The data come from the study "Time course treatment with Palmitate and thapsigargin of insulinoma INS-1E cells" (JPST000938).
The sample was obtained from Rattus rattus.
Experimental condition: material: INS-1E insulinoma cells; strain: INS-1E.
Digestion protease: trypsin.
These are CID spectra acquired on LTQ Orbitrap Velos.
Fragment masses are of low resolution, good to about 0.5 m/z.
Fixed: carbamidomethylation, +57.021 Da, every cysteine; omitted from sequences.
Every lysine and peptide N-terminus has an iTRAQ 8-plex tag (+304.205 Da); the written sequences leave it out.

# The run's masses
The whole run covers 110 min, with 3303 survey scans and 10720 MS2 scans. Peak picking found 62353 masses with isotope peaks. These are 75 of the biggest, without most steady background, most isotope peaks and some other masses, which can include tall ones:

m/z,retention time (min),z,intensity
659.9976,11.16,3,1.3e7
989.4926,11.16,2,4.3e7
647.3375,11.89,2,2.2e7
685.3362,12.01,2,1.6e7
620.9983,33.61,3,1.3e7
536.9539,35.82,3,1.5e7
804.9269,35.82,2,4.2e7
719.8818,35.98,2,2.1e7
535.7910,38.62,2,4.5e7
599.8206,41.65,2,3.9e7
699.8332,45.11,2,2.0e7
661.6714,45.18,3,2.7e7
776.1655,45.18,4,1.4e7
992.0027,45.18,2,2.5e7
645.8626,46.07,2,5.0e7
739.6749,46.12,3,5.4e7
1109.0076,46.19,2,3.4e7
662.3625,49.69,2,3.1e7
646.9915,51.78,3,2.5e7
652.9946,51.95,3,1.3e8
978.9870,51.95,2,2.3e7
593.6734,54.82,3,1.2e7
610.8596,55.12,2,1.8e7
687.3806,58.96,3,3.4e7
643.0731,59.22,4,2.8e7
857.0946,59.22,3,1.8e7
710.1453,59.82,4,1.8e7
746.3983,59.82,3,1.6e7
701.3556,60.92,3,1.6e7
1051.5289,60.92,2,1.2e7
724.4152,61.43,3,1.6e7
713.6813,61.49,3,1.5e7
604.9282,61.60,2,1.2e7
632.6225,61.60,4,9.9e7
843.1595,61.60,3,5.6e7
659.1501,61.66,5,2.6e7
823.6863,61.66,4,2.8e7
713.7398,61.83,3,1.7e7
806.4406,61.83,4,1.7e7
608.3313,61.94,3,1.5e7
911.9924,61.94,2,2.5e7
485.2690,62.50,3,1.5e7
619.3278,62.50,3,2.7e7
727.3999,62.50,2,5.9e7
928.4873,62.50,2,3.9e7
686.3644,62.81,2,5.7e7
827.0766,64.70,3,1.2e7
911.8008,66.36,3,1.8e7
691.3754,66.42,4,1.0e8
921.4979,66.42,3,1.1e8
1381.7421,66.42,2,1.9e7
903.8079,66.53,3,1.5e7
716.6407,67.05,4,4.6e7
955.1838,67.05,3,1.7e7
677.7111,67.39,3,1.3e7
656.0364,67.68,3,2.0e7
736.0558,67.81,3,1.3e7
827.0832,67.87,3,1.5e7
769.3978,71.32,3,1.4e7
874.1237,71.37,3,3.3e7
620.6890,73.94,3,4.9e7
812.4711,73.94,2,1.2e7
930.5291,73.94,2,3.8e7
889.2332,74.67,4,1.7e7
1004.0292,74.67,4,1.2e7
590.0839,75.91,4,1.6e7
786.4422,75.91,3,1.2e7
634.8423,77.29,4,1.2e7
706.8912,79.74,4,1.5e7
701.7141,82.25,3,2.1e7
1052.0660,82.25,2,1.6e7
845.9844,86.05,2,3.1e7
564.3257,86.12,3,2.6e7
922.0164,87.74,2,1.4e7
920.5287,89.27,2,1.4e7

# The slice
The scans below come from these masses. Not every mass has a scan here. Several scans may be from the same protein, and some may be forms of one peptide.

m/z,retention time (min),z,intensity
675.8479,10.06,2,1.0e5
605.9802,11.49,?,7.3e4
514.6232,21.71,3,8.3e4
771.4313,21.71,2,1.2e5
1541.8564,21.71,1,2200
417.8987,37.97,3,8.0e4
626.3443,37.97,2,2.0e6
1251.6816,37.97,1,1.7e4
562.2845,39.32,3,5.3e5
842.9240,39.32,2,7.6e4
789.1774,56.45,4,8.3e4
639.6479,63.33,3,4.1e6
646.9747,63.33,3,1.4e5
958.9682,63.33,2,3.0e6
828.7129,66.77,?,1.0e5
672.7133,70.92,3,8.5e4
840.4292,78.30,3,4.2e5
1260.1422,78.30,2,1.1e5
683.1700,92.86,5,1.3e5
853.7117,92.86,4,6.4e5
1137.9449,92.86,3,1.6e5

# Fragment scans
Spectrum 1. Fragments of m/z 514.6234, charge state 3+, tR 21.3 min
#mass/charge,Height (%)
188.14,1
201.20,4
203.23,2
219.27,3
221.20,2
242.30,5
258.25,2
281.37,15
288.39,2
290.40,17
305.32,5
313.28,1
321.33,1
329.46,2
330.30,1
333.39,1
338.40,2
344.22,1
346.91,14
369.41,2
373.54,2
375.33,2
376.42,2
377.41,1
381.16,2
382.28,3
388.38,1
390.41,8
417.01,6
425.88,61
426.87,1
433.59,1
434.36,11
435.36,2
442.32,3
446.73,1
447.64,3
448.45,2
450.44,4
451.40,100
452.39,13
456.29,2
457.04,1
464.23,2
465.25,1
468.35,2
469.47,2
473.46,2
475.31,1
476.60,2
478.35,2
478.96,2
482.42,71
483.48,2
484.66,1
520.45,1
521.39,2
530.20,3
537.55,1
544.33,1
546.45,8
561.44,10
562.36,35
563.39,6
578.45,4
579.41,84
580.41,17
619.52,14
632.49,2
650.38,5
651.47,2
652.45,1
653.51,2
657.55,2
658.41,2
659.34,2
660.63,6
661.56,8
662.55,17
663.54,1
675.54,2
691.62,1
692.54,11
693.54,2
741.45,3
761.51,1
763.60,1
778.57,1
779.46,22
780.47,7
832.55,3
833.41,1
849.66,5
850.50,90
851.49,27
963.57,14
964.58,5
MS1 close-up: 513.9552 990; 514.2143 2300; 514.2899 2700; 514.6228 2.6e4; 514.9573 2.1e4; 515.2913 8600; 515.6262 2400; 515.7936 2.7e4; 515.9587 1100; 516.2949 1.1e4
Explained peaks: 451.40 -> y1, 579.41 -> y2, 290.40 -> y2++, 692.54 -> y3, 346.91 -> y3++, 382.28 -> y4++, 434.36 -> b1, 650.38 -> b3, 779.46 -> b4, 390.41 -> b4++, 850.50 -> b5, 425.88 -> b5++, 963.57 -> b6, 482.42 -> b6++, 561.44 -> y2-H2O, 832.55 -> b5-H2O, 473.46 -> b6-H2O++, 435.36 -> b1 iso1, 452.39 -> y1 iso1, 580.41 -> y2 iso1, 651.47 -> b3 iso1, 693.54 -> y3 iso1, 780.47 -> b4 iso1, 833.41 -> b5-H2O iso1, 851.49 -> b5 iso1, 964.58 -> b6 iso1
Top candidate: ESEEALQK
Reliability: 0.99
Also possible: none found
From: Ribosome-binding protein 1 (Rrbp1, F1M853, Rattus norvegicus)

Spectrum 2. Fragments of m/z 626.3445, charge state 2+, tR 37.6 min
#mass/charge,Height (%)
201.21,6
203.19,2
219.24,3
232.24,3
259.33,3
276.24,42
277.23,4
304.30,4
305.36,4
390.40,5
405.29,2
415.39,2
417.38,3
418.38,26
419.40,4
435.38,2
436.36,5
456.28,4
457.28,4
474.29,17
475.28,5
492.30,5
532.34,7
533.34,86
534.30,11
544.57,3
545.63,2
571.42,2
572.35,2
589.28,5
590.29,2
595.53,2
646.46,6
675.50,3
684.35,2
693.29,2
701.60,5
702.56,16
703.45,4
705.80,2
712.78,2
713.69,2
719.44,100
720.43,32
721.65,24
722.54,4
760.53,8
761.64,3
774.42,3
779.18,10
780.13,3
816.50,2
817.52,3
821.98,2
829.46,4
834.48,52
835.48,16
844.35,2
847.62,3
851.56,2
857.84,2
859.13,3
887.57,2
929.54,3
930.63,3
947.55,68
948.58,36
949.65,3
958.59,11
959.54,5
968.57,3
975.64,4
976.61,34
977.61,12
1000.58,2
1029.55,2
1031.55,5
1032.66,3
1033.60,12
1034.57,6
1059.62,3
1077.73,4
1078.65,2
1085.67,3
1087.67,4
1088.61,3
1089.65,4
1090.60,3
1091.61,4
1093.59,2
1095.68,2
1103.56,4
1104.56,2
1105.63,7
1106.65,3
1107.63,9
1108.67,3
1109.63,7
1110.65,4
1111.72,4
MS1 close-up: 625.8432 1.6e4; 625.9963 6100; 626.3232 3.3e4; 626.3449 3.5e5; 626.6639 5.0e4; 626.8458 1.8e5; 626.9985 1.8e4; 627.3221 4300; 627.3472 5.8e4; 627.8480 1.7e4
Explained peaks: 276.24 -> y2, 405.29 -> y3, 492.30 -> y4, 719.44 -> y6, 834.48 -> y7, 418.38 -> b1, 533.34 -> b2, 646.46 -> b3, 760.53 -> b4, 847.62 -> b5, 976.61 -> b6, 1077.73 -> b7, 474.29 -> y4-H2O, 816.50 -> y7-H2O, 817.52 -> y7-NH3, 829.46 -> b5-H2O, 958.59 -> b6-H2O, 1059.62 -> b7-H2O, 390.40 -> a1, 419.40 -> b1 iso1, 534.30 -> b2 iso1, 720.43 -> y6 iso1, 761.64 -> b4 iso1, 835.48 -> y7 iso1, 977.61 -> b6 iso1, 1078.65 -> b7 iso1
Top candidate: LDLNSETR
Reliability: 0.99
Also possible: none found
From: Protein deacetylase HDAC6 (Hdac6, A0A8I6GM68, Rattus norvegicus)

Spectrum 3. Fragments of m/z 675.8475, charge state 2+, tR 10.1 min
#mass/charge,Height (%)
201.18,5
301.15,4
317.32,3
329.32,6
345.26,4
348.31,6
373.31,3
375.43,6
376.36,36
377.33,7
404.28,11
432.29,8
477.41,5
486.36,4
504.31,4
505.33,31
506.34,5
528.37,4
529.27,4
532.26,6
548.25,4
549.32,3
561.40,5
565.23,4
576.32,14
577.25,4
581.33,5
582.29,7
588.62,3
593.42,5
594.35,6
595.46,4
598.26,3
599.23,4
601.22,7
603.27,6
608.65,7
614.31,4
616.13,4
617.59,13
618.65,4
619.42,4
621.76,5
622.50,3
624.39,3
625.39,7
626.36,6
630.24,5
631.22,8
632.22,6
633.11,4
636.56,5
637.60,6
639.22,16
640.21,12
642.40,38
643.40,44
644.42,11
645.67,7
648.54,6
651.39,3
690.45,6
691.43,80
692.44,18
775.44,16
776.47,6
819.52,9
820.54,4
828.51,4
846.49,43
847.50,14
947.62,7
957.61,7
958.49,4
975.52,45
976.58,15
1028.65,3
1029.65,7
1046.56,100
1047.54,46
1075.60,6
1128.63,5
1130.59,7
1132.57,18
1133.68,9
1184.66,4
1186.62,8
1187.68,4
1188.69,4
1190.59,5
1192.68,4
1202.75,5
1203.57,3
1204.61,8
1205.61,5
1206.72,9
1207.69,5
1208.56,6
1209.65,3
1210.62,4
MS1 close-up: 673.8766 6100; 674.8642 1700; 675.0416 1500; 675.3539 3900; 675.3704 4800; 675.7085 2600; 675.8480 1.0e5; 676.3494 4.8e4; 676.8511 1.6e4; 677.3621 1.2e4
Explained peaks: 404.28 -> y3, 532.26 -> y4, 775.44 -> y6, 846.49 -> y7, 975.52 -> y8, 376.36 -> b1, 505.33 -> b2, 576.32 -> b3, 691.43 -> b4, 819.52 -> b5, 947.62 -> b6, 1075.60 -> b7, 643.40 -> y5-NH3, 828.51 -> y7-H2O, 348.31 -> a1, 477.41 -> a2, 377.33 -> b1 iso1, 506.34 -> b2 iso1, 577.25 -> b3 iso1, 644.42 -> y5-NH3 iso1, 692.44 -> b4 iso1, 776.47 -> y6 iso1, 820.54 -> b5 iso1, 847.50 -> y7 iso1, 976.58 -> y8 iso1
Top candidate: AEADQQQTR
Reliability: 0.99
Also possible: none found
From: Ribosome-binding protein 1 (Rrbp1, F1M853, Rattus norvegicus)

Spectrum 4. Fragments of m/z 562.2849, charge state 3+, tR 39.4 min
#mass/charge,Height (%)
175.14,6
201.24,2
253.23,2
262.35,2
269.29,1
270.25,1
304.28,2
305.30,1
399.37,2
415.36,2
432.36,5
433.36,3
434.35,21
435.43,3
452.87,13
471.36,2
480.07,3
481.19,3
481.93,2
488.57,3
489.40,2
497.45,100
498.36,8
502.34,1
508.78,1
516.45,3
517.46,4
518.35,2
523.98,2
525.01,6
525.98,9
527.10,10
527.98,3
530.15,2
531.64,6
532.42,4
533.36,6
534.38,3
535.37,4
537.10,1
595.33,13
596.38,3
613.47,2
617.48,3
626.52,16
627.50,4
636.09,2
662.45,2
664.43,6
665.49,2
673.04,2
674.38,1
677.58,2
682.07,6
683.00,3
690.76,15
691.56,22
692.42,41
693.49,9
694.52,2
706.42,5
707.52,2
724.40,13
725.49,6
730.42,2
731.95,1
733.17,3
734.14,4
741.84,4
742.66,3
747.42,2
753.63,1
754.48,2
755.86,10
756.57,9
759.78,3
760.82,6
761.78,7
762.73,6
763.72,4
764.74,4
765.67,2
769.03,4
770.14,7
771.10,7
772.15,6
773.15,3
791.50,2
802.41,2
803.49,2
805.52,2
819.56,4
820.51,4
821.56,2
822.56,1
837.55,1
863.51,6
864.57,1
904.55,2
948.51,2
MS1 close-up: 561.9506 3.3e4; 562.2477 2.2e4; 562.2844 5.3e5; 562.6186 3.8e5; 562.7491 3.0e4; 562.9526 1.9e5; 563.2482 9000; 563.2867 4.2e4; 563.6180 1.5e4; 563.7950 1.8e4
Explained peaks: 175.14 -> y1, 304.28 -> y2, 595.33 -> y4, 724.40 -> y5, 497.45 -> y7++, 626.52 -> y9++, 434.35 -> b1, 692.42 -> b3, 805.52 -> b4, 691.56 -> b8++, 755.86 -> b9++, 535.37 -> a2, 664.43 -> a3, 435.43 -> b1 iso1, 596.38 -> y4 iso1, 693.49 -> b3 iso1, 725.49 -> y5 iso1
Top candidate: EEELREYQER
Reliability: 0.99
Also possible: none found
From: Eukaryotic translation initiation factor 3 subunit A (Eif3a, Q1JU68, Rattus norvegicus)

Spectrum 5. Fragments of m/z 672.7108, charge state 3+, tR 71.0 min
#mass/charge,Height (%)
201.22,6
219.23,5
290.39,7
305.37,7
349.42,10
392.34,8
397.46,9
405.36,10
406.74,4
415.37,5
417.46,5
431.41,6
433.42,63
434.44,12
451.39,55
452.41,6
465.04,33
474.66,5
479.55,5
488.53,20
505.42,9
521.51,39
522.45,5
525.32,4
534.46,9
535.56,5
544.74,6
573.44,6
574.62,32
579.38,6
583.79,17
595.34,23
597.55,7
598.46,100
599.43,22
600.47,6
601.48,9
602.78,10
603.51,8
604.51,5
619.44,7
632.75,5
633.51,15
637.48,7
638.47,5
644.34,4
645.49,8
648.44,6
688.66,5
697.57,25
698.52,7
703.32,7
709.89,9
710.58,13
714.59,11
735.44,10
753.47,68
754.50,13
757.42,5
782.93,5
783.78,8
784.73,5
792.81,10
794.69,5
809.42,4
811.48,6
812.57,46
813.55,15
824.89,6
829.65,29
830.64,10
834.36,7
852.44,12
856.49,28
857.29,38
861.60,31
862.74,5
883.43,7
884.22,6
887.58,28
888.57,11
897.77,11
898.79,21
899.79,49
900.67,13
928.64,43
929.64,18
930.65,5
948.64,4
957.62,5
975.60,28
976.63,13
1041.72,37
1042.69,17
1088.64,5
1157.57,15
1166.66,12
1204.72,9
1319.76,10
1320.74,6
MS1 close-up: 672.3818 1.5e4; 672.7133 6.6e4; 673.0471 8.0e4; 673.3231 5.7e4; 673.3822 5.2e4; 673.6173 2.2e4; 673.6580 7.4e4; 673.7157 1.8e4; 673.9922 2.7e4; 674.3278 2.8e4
Explained peaks: 451.39 -> y1, 598.46 -> y2, 697.57 -> y3, 349.42 -> y3++, 812.57 -> y4, 975.60 -> y5, 488.53 -> y5++, 1088.64 -> y6, 792.81 -> y11++, 433.42 -> b1, 601.48 -> b3, 714.59 -> b4, 829.65 -> b5, 928.64 -> b6, 465.04 -> b6++, 1041.72 -> b7, 521.51 -> b7++, 1204.72 -> b8, 1319.76 -> b9, 709.89 -> b10++, 957.62 -> y5-H2O, 811.48 -> b5-H2O, 405.36 -> a1, 573.44 -> a3, 783.78 -> b11++ or y11-H2O++, 452.41 -> y1 iso1, 599.43 -> y2 iso1, 698.52 -> y3 iso1, 813.55 -> y4 iso1, 830.64 -> b5 iso1, 929.64 -> b6 iso1, 976.63 -> y5 iso1, 1042.69 -> b7 iso1, 1320.74 -> b9 iso1
Top candidate: QPALDVLYDVM(+15.99)K
Reliability: 0.99
Also possible: none found
From: Eukaryotic translation initiation factor 3 subunit A (Eif3a, Q1JU68, Rattus norvegicus)

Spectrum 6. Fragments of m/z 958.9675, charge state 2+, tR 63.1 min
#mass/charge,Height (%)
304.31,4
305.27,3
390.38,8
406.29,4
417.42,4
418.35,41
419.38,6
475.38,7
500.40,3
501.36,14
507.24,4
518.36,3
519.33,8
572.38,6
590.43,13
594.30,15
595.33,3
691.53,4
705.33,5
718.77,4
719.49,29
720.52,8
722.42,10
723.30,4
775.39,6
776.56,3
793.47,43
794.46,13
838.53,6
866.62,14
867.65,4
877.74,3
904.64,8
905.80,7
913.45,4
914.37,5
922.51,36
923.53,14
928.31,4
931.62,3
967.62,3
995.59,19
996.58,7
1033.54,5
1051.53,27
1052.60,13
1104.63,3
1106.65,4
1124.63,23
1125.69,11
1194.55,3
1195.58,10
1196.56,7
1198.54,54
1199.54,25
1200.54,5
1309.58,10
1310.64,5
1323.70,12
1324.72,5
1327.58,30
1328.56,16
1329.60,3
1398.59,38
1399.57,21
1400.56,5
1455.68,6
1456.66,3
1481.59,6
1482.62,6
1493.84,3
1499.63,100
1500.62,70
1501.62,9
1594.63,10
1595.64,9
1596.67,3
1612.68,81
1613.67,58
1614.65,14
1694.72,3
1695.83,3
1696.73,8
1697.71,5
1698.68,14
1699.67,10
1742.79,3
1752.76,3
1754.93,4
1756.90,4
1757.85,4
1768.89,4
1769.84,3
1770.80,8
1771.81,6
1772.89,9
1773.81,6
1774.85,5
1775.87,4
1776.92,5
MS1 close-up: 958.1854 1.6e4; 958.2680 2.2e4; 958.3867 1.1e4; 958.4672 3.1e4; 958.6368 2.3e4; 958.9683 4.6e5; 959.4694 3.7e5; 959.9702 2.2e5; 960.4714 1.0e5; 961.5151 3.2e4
Explained peaks: 406.29 -> y3, 507.24 -> y4, 594.30 -> y5, 722.42 -> y6, 793.47 -> y7, 922.51 -> y8, 1051.53 -> y9, 1198.54 -> y10, 1327.58 -> y11, 1398.59 -> y12, 1499.63 -> y13, 418.35 -> b1, 519.33 -> b2, 590.43 -> b3, 719.49 -> b4, 866.62 -> b5, 995.59 -> b6, 1124.63 -> b7, 1195.58 -> b8, 1323.70 -> b9, 1742.79 -> b13, 705.33 -> y6-NH3, 775.39 -> y7-H2O, 1033.54 -> y9-H2O, 1309.58 -> y11-H2O, 1481.59 -> y13-H2O, 1482.62 -> y13-NH3, 501.36 -> b2-H2O, 572.38 -> b3-H2O, 1106.65 -> b7-H2O, 1493.84 -> b11-H2O, 390.38 -> a1, 691.53 -> a4, 838.53 -> a5, 967.62 -> a6, 419.38 -> b1 iso1, 595.33 -> y5 iso1, 720.52 -> b4 iso1, 723.30 -> y6 iso1, 776.56 -> y7-H2O iso1, 794.46 -> y7 iso1, 867.65 -> b5 iso1, 923.53 -> y8 iso1, 996.58 -> b6 iso1, 1052.60 -> y9 iso1, 1125.69 -> b7 iso1, 1196.56 -> b8 iso1, 1199.54 -> y10 iso1, 1324.72 -> b9 iso1, 1328.56 -> y11 iso1, 1399.57 -> y12 iso1, 1500.62 -> y13 iso1
Top candidate: LTAEFEEAQSTACR
Reliability: 0.99
Also possible: none found
From: Ribosome-binding protein 1 (Rrbp1, F1M853, Rattus norvegicus)

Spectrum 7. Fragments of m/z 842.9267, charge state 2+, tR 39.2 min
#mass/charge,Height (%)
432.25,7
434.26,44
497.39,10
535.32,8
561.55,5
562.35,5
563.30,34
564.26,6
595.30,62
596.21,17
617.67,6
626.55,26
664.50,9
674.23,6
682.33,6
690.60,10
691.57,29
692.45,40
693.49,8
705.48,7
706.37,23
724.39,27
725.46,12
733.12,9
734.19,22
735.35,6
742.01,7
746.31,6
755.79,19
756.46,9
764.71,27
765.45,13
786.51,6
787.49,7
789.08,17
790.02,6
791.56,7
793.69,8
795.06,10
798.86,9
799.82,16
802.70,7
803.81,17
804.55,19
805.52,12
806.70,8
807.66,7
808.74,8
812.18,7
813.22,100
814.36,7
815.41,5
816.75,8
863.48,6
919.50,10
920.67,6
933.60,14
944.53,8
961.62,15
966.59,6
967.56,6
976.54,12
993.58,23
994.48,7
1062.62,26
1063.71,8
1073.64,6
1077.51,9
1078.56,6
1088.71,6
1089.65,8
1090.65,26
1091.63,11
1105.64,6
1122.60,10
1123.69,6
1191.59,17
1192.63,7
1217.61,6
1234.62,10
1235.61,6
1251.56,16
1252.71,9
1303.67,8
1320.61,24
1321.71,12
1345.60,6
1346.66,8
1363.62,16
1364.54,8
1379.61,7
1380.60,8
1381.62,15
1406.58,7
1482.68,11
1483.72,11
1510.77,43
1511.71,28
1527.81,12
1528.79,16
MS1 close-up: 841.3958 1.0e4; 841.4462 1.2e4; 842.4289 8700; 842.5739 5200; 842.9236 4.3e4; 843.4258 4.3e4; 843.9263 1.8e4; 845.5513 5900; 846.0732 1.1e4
Same neutral mass as scan 4, at another charge and at about the same time. The peaks in common include that scan's b1, b3, b4, b8++, y4, y5, y7++ and y9++.
Explained peaks: 432.25 -> y3, 595.30 -> y4, 724.39 -> y5, 993.58 -> y7, 497.39 -> y7++, 1122.60 -> y8, 1251.56 -> y9, 626.55 -> y9++, 434.26 -> b1, 563.30 -> b2, 692.45 -> b3, 805.52 -> b4, 961.62 -> b5, 1090.65 -> b6, 1381.62 -> b8, 691.57 -> b8++, 1510.77 -> b9, 706.37 -> y5-H2O, 863.48 -> y6-NH3, 976.54 -> y7-NH3, 1105.64 -> y8-NH3, 1234.62 -> y9-NH3, 787.49 -> b4-H2O, 944.53 -> b5-NH3, 1073.64 -> b6-NH3, 535.32 -> a2, 933.60 -> a5, 1062.62 -> a6, 564.26 -> b2 iso1, 596.21 -> y4 iso1, 693.49 -> b3 iso1, 725.46 -> y5 iso1, 806.70 -> b4 iso1, 994.48 -> y7 iso1, 1091.63 -> b6 iso1, 1123.69 -> y8 iso1, 1252.71 -> y9 iso1, 1511.71 -> b9 iso1
Top candidate: EEELREYQER
Reliability: 0.99
Also possible: none found
From: Eukaryotic translation initiation factor 3 subunit A (Eif3a, Q1JU68, Rattus norvegicus)

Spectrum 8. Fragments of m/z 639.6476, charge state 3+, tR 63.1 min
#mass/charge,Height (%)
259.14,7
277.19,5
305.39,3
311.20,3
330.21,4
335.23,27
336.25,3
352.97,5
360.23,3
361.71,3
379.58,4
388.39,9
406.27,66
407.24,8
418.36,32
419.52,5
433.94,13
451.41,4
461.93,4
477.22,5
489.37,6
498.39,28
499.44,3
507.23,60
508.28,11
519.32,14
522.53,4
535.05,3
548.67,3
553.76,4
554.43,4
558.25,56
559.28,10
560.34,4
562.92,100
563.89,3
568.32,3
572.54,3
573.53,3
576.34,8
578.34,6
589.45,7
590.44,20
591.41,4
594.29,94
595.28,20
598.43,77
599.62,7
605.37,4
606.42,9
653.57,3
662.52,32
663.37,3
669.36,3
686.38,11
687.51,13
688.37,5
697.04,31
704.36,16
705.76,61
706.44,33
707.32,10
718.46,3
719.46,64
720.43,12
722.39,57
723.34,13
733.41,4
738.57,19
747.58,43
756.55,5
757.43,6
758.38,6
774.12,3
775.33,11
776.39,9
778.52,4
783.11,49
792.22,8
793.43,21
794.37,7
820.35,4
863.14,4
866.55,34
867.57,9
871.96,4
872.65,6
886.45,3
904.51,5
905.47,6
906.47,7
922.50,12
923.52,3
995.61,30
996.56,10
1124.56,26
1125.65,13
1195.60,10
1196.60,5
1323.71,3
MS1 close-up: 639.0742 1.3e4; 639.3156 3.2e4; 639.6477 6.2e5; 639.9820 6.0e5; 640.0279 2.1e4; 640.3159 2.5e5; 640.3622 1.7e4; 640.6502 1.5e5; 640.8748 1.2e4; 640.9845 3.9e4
Same neutral mass as scan 6, in a different charge state and at about the same time. Recurring here: scan 6's b8, b9, y3, y4, y5, y6, y7 and y8.
Explained peaks: 335.23 -> y2, 406.27 -> y3, 507.23 -> y4, 594.29 -> y5, 722.39 -> y6, 361.71 -> y6++, 793.43 -> y7, 922.50 -> y8, 461.93 -> y8++, 418.36 -> b1, 519.32 -> b2, 590.44 -> b3, 719.46 -> b4, 866.55 -> b5, 433.94 -> b5++, 995.61 -> b6, 498.39 -> b6++, 1124.56 -> b7, 562.92 -> b7++, 1195.60 -> b8, 598.43 -> b8++, 1323.71 -> b9, 662.52 -> b9++, 705.76 -> b10++, 756.55 -> b11++, 792.22 -> b12++, 871.96 -> b13++, 576.34 -> y5-H2O, 704.36 -> y6-H2O, 388.39 -> y7-H2O++, 905.47 -> y8-NH3, 697.04 -> b10-H2O++, 747.58 -> b11-H2O++, 783.11 -> b12-H2O++, 407.24 -> y3 iso1, 419.52 -> b1 iso1, 508.28 -> y4 iso1, 591.41 -> b3 iso1, 595.28 -> y5 iso1, 720.43 -> b4 iso1, 723.34 -> y6 iso1, 794.37 -> y7 iso1, 867.57 -> b5 iso1, 923.52 -> y8 iso1, 996.56 -> b6 iso1, 1125.65 -> b7 iso1, 1196.60 -> b8 iso1
Top candidate: LTAEFEEAQSTACR
Reliability: 0.99
Also possible: none found
From: Ribosome-binding protein 1 (Rrbp1, F1M853, Rattus norvegicus)

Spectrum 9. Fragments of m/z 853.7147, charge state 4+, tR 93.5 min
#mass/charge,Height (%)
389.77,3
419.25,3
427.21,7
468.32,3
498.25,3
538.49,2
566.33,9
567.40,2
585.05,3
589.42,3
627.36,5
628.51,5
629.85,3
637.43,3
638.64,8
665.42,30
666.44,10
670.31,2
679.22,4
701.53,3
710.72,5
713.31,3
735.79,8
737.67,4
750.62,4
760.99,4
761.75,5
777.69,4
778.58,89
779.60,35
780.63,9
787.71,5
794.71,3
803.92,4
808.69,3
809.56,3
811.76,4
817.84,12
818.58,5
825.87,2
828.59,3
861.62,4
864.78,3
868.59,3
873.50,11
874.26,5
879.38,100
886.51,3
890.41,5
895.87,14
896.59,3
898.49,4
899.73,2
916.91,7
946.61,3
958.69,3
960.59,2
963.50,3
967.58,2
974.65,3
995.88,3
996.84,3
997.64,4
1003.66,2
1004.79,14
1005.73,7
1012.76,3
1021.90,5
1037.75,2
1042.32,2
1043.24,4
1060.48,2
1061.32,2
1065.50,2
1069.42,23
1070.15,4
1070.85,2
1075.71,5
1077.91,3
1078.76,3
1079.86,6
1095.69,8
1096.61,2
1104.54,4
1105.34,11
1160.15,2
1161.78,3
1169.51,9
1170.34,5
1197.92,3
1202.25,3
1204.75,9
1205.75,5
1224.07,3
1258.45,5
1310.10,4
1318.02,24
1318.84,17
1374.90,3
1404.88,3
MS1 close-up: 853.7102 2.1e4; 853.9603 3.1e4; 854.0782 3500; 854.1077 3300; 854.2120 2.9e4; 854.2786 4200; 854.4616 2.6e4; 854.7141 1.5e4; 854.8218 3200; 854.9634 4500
Explained peaks: 735.79 -> y3, 817.84 -> y11++, 895.87 -> y13++, 1069.42 -> y15++, 1169.51 -> y17++, 1318.02 -> y20++, 419.25 -> b1, 566.33 -> b2, 665.42 -> b3, 778.58 -> b4, 1075.71 -> b7, 1404.88 -> b10, 1004.79 -> y14++ or b6, 1204.75 -> b8 or y18++, 567.40 -> b2 iso1, 666.44 -> b3 iso1, 779.60 -> b4 iso1
Top candidate: NFVIPEAEAEW(+31.99)VGLTLEEALEKQR
Reliability: 0.90
Also possible: none found
From: Large ribosomal subunit protein bL28m (Mrpl28, A0A8I6AFT9, Rattus norvegicus)

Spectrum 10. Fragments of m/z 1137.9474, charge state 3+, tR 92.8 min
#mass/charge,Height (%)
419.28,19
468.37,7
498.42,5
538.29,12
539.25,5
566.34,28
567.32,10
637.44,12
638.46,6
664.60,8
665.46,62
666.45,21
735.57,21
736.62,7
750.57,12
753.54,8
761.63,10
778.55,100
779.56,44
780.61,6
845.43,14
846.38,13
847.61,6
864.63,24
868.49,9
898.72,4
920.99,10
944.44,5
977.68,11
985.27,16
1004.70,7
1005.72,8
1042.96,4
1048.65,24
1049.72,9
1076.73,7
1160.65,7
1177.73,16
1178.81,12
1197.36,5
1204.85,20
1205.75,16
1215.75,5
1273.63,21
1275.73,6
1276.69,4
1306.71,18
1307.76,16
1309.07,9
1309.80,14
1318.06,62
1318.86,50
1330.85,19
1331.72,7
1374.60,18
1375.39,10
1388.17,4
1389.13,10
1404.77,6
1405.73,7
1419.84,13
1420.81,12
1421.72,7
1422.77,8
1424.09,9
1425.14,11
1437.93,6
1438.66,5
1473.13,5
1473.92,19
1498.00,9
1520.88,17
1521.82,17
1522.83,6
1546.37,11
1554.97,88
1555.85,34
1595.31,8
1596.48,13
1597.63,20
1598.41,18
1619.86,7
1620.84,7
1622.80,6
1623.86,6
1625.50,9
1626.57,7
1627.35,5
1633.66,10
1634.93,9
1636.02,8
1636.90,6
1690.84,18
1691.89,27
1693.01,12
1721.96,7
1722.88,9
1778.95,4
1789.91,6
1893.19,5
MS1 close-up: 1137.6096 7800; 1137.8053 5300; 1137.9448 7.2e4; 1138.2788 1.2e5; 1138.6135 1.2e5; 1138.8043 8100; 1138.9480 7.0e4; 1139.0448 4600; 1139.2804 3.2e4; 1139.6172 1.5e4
The same neutral mass as scan 9, at another charge. The peaks in common include scan 9's b1, b2, b3, b4, b10, y3 and y20++.
Explained peaks: 735.57 -> y3, 864.63 -> y4, 977.68 -> y5, 1048.65 -> y6, 1177.73 -> y7, 1306.71 -> y8, 1419.84 -> y9, 1520.88 -> y10, 1690.84 -> y12, 1789.91 -> y13, 1204.85 -> y18++, 1318.06 -> y20++, 1374.60 -> y21++, 1424.09 -> y22++, 419.28 -> b1, 566.34 -> b2, 665.46 -> b3, 778.55 -> b4, 1275.73 -> b9, 1404.77 -> b10, 1622.80 -> b11, 1721.96 -> b12, 1778.95 -> b13, 1554.97 -> b22++, 1619.86 -> b23++, 1546.37 -> b22-H2O++, 637.44 -> a3, 538.29 -> a2 or b7++, 567.32 -> b2 iso1, 666.45 -> b3 iso1, 736.62 -> y3 iso1, 779.56 -> b4 iso1, 1049.72 -> y6 iso1, 1178.81 -> y7 iso1, 1276.69 -> b9 iso1, 1307.76 -> y8 iso1, 1420.81 -> y9 iso1, 1521.82 -> y10 iso1, 1623.86 -> b11 iso1, 1722.88 -> b12 iso1
Top candidate: NFVIPEAEAEW(+31.99)VGLTLEEALEKQR
Reliability: 0.90
Also possible: none found
From: Large ribosomal subunit protein bL28m (Mrpl28, A0A8I6AFT9, Rattus norvegicus)

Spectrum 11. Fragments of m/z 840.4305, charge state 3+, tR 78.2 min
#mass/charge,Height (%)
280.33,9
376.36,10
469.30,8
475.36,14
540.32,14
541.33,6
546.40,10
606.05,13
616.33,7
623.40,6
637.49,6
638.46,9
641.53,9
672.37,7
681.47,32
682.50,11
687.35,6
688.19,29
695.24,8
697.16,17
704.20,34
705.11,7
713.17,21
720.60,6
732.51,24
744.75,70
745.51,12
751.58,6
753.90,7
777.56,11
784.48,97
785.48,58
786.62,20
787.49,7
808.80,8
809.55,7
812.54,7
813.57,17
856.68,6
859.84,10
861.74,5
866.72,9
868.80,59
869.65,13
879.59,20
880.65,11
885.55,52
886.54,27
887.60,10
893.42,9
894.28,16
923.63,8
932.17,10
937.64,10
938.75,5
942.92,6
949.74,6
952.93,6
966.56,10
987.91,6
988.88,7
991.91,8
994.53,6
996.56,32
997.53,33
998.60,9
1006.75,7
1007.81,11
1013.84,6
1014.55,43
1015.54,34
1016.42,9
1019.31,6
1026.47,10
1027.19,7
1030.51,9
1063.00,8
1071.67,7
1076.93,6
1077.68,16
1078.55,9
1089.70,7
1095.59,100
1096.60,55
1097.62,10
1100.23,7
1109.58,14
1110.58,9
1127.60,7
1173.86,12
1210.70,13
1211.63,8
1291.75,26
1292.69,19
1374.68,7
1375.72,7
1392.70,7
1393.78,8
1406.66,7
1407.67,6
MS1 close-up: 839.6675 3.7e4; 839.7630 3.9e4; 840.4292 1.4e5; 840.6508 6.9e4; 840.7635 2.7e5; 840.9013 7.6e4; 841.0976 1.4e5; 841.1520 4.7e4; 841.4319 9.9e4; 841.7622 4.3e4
Explained peaks: 469.30 -> y3, 616.33 -> y4, 687.35 -> y5, 784.48 -> y6, 885.55 -> y7, 1014.55 -> y8, 1127.60 -> y9, 713.17 -> y12++, 777.56 -> y13++, 376.36 -> b1, 475.36 -> b2, 546.40 -> b3, 732.51 -> b5, 879.59 -> b6, 966.56 -> b7, 1095.59 -> b8, 1291.75 -> b10, 1392.70 -> b11, 697.16 -> b11++, 868.80 -> b14++, 1026.47 -> b17++, 996.56 -> y8-H2O, 997.53 -> y8-NH3, 1210.70 -> y10-H2O, 606.05 -> y10-H2O++, 1077.68 -> b8-H2O, 637.49 -> b10-H2O++, 688.19 -> b11-H2O++, 744.75 -> b12-H2O++, 785.48 -> y6 iso1, 880.65 -> b6 iso1, 886.54 -> y7 iso1, 998.60 -> y8-NH3 iso1, 1015.54 -> y8 iso1, 1078.55 -> b8-H2O iso1, 1096.60 -> b8 iso1, 1292.69 -> b10 iso1
Top candidate: AVAGEFSEPVTLETPAFM(+15.99)FR
Reliability: 0.99
Also possible: none found
From: Fibronectin type III and SPRY domain-containing protein 1 (Fsd1, A0A9K3Y875, Rattus norvegicus)

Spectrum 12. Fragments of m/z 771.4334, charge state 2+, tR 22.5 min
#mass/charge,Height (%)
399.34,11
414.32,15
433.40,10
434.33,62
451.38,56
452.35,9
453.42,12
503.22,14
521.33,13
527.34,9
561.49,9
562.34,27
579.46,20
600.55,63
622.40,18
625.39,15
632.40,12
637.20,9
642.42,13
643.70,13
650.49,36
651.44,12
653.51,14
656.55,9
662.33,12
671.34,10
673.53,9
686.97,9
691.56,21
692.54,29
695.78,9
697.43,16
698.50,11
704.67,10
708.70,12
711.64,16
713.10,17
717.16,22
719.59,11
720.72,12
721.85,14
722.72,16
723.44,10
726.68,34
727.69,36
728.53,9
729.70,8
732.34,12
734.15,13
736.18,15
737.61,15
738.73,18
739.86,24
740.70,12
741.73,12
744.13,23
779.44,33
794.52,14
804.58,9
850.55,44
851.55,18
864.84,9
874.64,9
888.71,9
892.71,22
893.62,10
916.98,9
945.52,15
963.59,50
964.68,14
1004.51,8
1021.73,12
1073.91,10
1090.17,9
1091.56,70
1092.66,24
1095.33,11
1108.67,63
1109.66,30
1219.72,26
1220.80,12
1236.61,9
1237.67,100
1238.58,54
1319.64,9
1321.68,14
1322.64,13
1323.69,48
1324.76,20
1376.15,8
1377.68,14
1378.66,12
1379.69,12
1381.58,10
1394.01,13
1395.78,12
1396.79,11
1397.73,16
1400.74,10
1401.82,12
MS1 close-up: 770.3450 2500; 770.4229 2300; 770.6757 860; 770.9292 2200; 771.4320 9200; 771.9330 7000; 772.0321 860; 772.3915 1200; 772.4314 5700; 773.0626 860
Same neutral mass as scan 1, at another charge. Recurring here: scan 1's b1, b3, b4, b5, b6, y1, y2 and y3.
Explained peaks: 451.38 -> y1, 579.46 -> y2, 692.54 -> y3, 892.71 -> y5, 1021.73 -> y6, 1108.67 -> y7, 434.33 -> b1, 521.33 -> b2, 650.49 -> b3, 779.44 -> b4, 850.55 -> b5, 963.59 -> b6, 1091.56 -> b7, 433.40 -> y1-H2O, 561.49 -> y2-H2O, 874.64 -> y5-H2O, 632.40 -> b3-H2O, 945.52 -> b6-H2O, 622.40 -> a3, 452.35 -> y1 iso1, 651.44 -> b3 iso1, 851.55 -> b5 iso1, 893.62 -> y5 iso1, 964.68 -> b6 iso1, 1092.66 -> b7 iso1, 1109.66 -> y7 iso1
Top candidate: ESEEALQK
Reliability: 0.99
Also possible: none found
From: Ribosome-binding protein 1 (Rrbp1, F1M853, Rattus norvegicus)

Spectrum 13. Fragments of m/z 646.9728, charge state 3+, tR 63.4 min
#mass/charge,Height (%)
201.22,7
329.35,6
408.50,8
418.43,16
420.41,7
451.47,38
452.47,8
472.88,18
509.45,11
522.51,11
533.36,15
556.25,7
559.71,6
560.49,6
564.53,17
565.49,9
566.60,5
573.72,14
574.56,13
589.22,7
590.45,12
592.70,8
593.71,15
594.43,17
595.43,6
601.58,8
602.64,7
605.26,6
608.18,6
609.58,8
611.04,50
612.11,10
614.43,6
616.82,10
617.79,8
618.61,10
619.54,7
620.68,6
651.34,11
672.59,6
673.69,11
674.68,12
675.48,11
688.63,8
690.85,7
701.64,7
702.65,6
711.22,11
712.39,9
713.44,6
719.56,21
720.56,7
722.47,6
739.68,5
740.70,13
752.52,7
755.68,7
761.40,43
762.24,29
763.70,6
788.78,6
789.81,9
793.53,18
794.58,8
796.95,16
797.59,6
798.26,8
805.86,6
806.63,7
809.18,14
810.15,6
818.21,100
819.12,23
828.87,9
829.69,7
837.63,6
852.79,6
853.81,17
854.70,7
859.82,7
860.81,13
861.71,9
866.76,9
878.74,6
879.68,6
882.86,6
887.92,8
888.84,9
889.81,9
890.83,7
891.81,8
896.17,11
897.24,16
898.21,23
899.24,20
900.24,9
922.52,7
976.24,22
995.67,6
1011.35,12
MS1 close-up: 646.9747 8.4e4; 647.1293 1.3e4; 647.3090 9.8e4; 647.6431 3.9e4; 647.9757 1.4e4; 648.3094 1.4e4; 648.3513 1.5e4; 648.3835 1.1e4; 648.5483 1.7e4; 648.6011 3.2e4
Compared with scan 8, the neutral mass is about 21.98 Da heavier. Recurring here: that scan's b1, b3, b4, b5, y5, y6, y7 and y8. Moved by the same mass, divided by the ion's charge: scan 8's b8++ to 609.58, b9++ to 673.69.
Explained peaks: 594.43 -> y5, 722.47 -> y6, 793.53 -> y7, 922.52 -> y8, 611.04 -> y10++, 711.22 -> y12++, 761.40 -> y13++, 418.43 -> b1, 590.45 -> b3, 719.56 -> b4, 866.76 -> b5, 609.58 -> b8++, 673.69 -> b9++, 595.43 -> y5 iso1, 720.56 -> b4 iso1, 794.58 -> y7 iso1
Top candidate: LTAEFEEAQSTACR + a sodium ion in place of a proton (+21.982 Da) (site open)
Reliability: 0.90
Also possible: none found
From: Ribosome-binding protein 1 (Rrbp1, F1M853, Rattus norvegicus)

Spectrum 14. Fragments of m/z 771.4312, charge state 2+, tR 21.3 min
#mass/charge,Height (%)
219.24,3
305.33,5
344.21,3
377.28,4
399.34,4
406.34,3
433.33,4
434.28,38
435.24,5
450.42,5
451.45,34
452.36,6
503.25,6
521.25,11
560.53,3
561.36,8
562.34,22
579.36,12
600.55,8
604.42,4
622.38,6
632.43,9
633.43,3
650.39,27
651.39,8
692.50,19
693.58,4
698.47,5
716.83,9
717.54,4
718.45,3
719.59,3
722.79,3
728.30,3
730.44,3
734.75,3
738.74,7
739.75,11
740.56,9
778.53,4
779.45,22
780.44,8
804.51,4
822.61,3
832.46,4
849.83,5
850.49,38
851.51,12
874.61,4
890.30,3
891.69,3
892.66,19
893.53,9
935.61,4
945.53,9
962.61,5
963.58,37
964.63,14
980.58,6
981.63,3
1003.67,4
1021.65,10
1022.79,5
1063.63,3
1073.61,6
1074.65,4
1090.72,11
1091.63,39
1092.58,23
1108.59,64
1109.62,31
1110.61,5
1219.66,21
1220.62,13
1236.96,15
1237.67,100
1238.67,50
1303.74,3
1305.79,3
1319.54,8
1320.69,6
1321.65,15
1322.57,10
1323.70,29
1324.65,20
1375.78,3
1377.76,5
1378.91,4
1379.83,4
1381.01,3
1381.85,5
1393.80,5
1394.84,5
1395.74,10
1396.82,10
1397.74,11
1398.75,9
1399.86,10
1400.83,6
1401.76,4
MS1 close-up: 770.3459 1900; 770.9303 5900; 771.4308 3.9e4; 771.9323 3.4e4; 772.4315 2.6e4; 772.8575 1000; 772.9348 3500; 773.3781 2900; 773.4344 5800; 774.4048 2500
Same neutral mass as scan 1, at another charge and at about the same time. The peaks in common include that scan's b1, b3, b4, b5, b6, y1, y2 and y3.
Explained peaks: 451.45 -> y1, 579.36 -> y2, 692.50 -> y3, 892.66 -> y5, 1021.65 -> y6, 1108.59 -> y7, 434.28 -> b1, 521.25 -> b2, 650.39 -> b3, 779.45 -> b4, 850.49 -> b5, 963.58 -> b6, 1091.63 -> b7, 433.33 -> y1-H2O, 561.36 -> y2-H2O, 562.34 -> y2-NH3, 874.61 -> y5-H2O, 1003.67 -> y6-H2O, 1090.72 -> y7-H2O, 503.25 -> b2-H2O, 632.43 -> b3-H2O, 832.46 -> b5-H2O, 945.53 -> b6-H2O, 1073.61 -> b7-H2O, 406.34 -> a1, 622.38 -> a3, 1063.63 -> a7, 435.24 -> b1 iso1, 452.36 -> y1 iso1, 633.43 -> b3-H2O iso1, 651.39 -> b3 iso1, 693.58 -> y3 iso1, 780.44 -> b4 iso1, 851.51 -> b5 iso1, 893.53 -> y5 iso1, 964.63 -> b6 iso1, 1022.79 -> y6 iso1, 1092.58 -> b7 iso1, 1109.62 -> y7 iso1
Top candidate: ESEEALQK
Reliability: 0.99
Also possible: none found
From: Ribosome-binding protein 1 (Rrbp1, F1M853, Rattus norvegicus)

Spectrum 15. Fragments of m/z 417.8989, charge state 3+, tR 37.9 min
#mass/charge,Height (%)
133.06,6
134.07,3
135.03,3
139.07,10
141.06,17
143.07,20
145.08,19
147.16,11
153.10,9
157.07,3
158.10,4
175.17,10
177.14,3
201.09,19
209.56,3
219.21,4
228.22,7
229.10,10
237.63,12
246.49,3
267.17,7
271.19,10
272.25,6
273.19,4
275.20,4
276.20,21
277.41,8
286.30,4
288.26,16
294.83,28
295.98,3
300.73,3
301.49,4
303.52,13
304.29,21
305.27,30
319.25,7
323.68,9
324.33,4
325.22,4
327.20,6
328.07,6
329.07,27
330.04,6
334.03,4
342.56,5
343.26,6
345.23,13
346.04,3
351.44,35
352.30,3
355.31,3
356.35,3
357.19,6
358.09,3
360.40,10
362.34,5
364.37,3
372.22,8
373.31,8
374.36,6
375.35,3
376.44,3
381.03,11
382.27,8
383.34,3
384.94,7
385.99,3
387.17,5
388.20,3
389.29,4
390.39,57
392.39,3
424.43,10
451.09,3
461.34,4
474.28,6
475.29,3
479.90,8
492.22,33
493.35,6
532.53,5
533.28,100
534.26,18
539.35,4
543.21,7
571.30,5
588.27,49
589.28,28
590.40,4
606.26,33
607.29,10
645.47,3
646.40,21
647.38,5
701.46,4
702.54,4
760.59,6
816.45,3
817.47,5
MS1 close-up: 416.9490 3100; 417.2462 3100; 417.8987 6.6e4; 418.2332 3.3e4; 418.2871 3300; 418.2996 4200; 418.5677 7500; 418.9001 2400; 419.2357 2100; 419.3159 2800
Same neutral mass as scan 2, in a different charge state and at about the same time. The peaks in common include that scan's b2, b3, y2 and y4.
Explained peaks: 175.17 -> y1, 276.20 -> y2, 492.22 -> y4, 606.26 -> y5, 303.52 -> y5++, 360.40 -> y6++, 533.28 -> b2, 646.40 -> b3, 381.03 -> b4++, 424.43 -> b5++, 387.17 -> y3-H2O, 237.63 -> y4-H2O++, 390.39 -> a1, 493.35 -> y4 iso1, 534.26 -> b2 iso1, 607.29 -> y5 iso1, 647.38 -> b3 iso1
Top candidate: LDLNSETR
Reliability: 0.99
Also possible: none found
From: Protein deacetylase HDAC6 (Hdac6, A0A8I6GM68, Rattus norvegicus)

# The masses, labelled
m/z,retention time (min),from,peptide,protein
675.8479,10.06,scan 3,AEADQQQTR,Rrbp1
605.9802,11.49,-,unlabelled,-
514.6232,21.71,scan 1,ESEEALQK,Rrbp1
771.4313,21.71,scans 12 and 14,ESEEALQK,Rrbp1
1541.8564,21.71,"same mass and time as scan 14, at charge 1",ESEEALQK,Rrbp1
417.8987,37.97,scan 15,LDLNSETR,Hdac6
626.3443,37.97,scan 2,LDLNSETR,Hdac6
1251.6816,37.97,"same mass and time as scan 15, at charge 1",LDLNSETR,Hdac6
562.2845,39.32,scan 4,EEELREYQER,Eif3a
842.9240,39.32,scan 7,EEELREYQER,Eif3a
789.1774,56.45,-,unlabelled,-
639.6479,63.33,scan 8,LTAEFEEAQSTACR,Rrbp1
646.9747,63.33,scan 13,"LTAEFEEAQSTACR and a sodium ion in place of a proton (+21.982 Da), position not fixed by the fragments",Rrbp1
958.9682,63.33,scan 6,LTAEFEEAQSTACR,Rrbp1
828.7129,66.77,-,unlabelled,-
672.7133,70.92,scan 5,QPALDVLYDVM(+15.99)K,Eif3a
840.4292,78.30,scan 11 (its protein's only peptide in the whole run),AVAGEFSEPVTLETPAFM(+15.99)FR,Fsd1 (rests on one peptide)
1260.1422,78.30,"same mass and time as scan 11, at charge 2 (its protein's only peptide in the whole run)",AVAGEFSEPVTLETPAFM(+15.99)FR,Fsd1 (rests on one peptide)
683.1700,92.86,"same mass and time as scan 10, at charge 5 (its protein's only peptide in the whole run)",NFVIPEAEAEW(+31.99)VGLTLEEALEKQR,Mrpl28 (rests on one peptide)
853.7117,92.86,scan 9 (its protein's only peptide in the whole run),NFVIPEAEAEW(+31.99)VGLTLEEALEKQR,Mrpl28 (rests on one peptide)
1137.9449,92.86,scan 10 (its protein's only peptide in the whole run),NFVIPEAEAEW(+31.99)VGLTLEEALEKQR,Mrpl28 (rests on one peptide)

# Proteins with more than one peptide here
- Scans 1, 3, 6, 8, 12, 13 and 14: 3 peptides of Ribosome-binding protein 1 (Rrbp1, F1M853, Rattus norvegicus). These scans cover residues 925-932, 1027-1035 and 1354-1367 of its 1453 residues.
- Scans 4, 5 and 7: 2 peptides of Eukaryotic translation initiation factor 3 subunit A (Eif3a, Q1JU68, Rattus norvegicus). These scans cover residues 25-36 and 838-847 of its 1354 residues.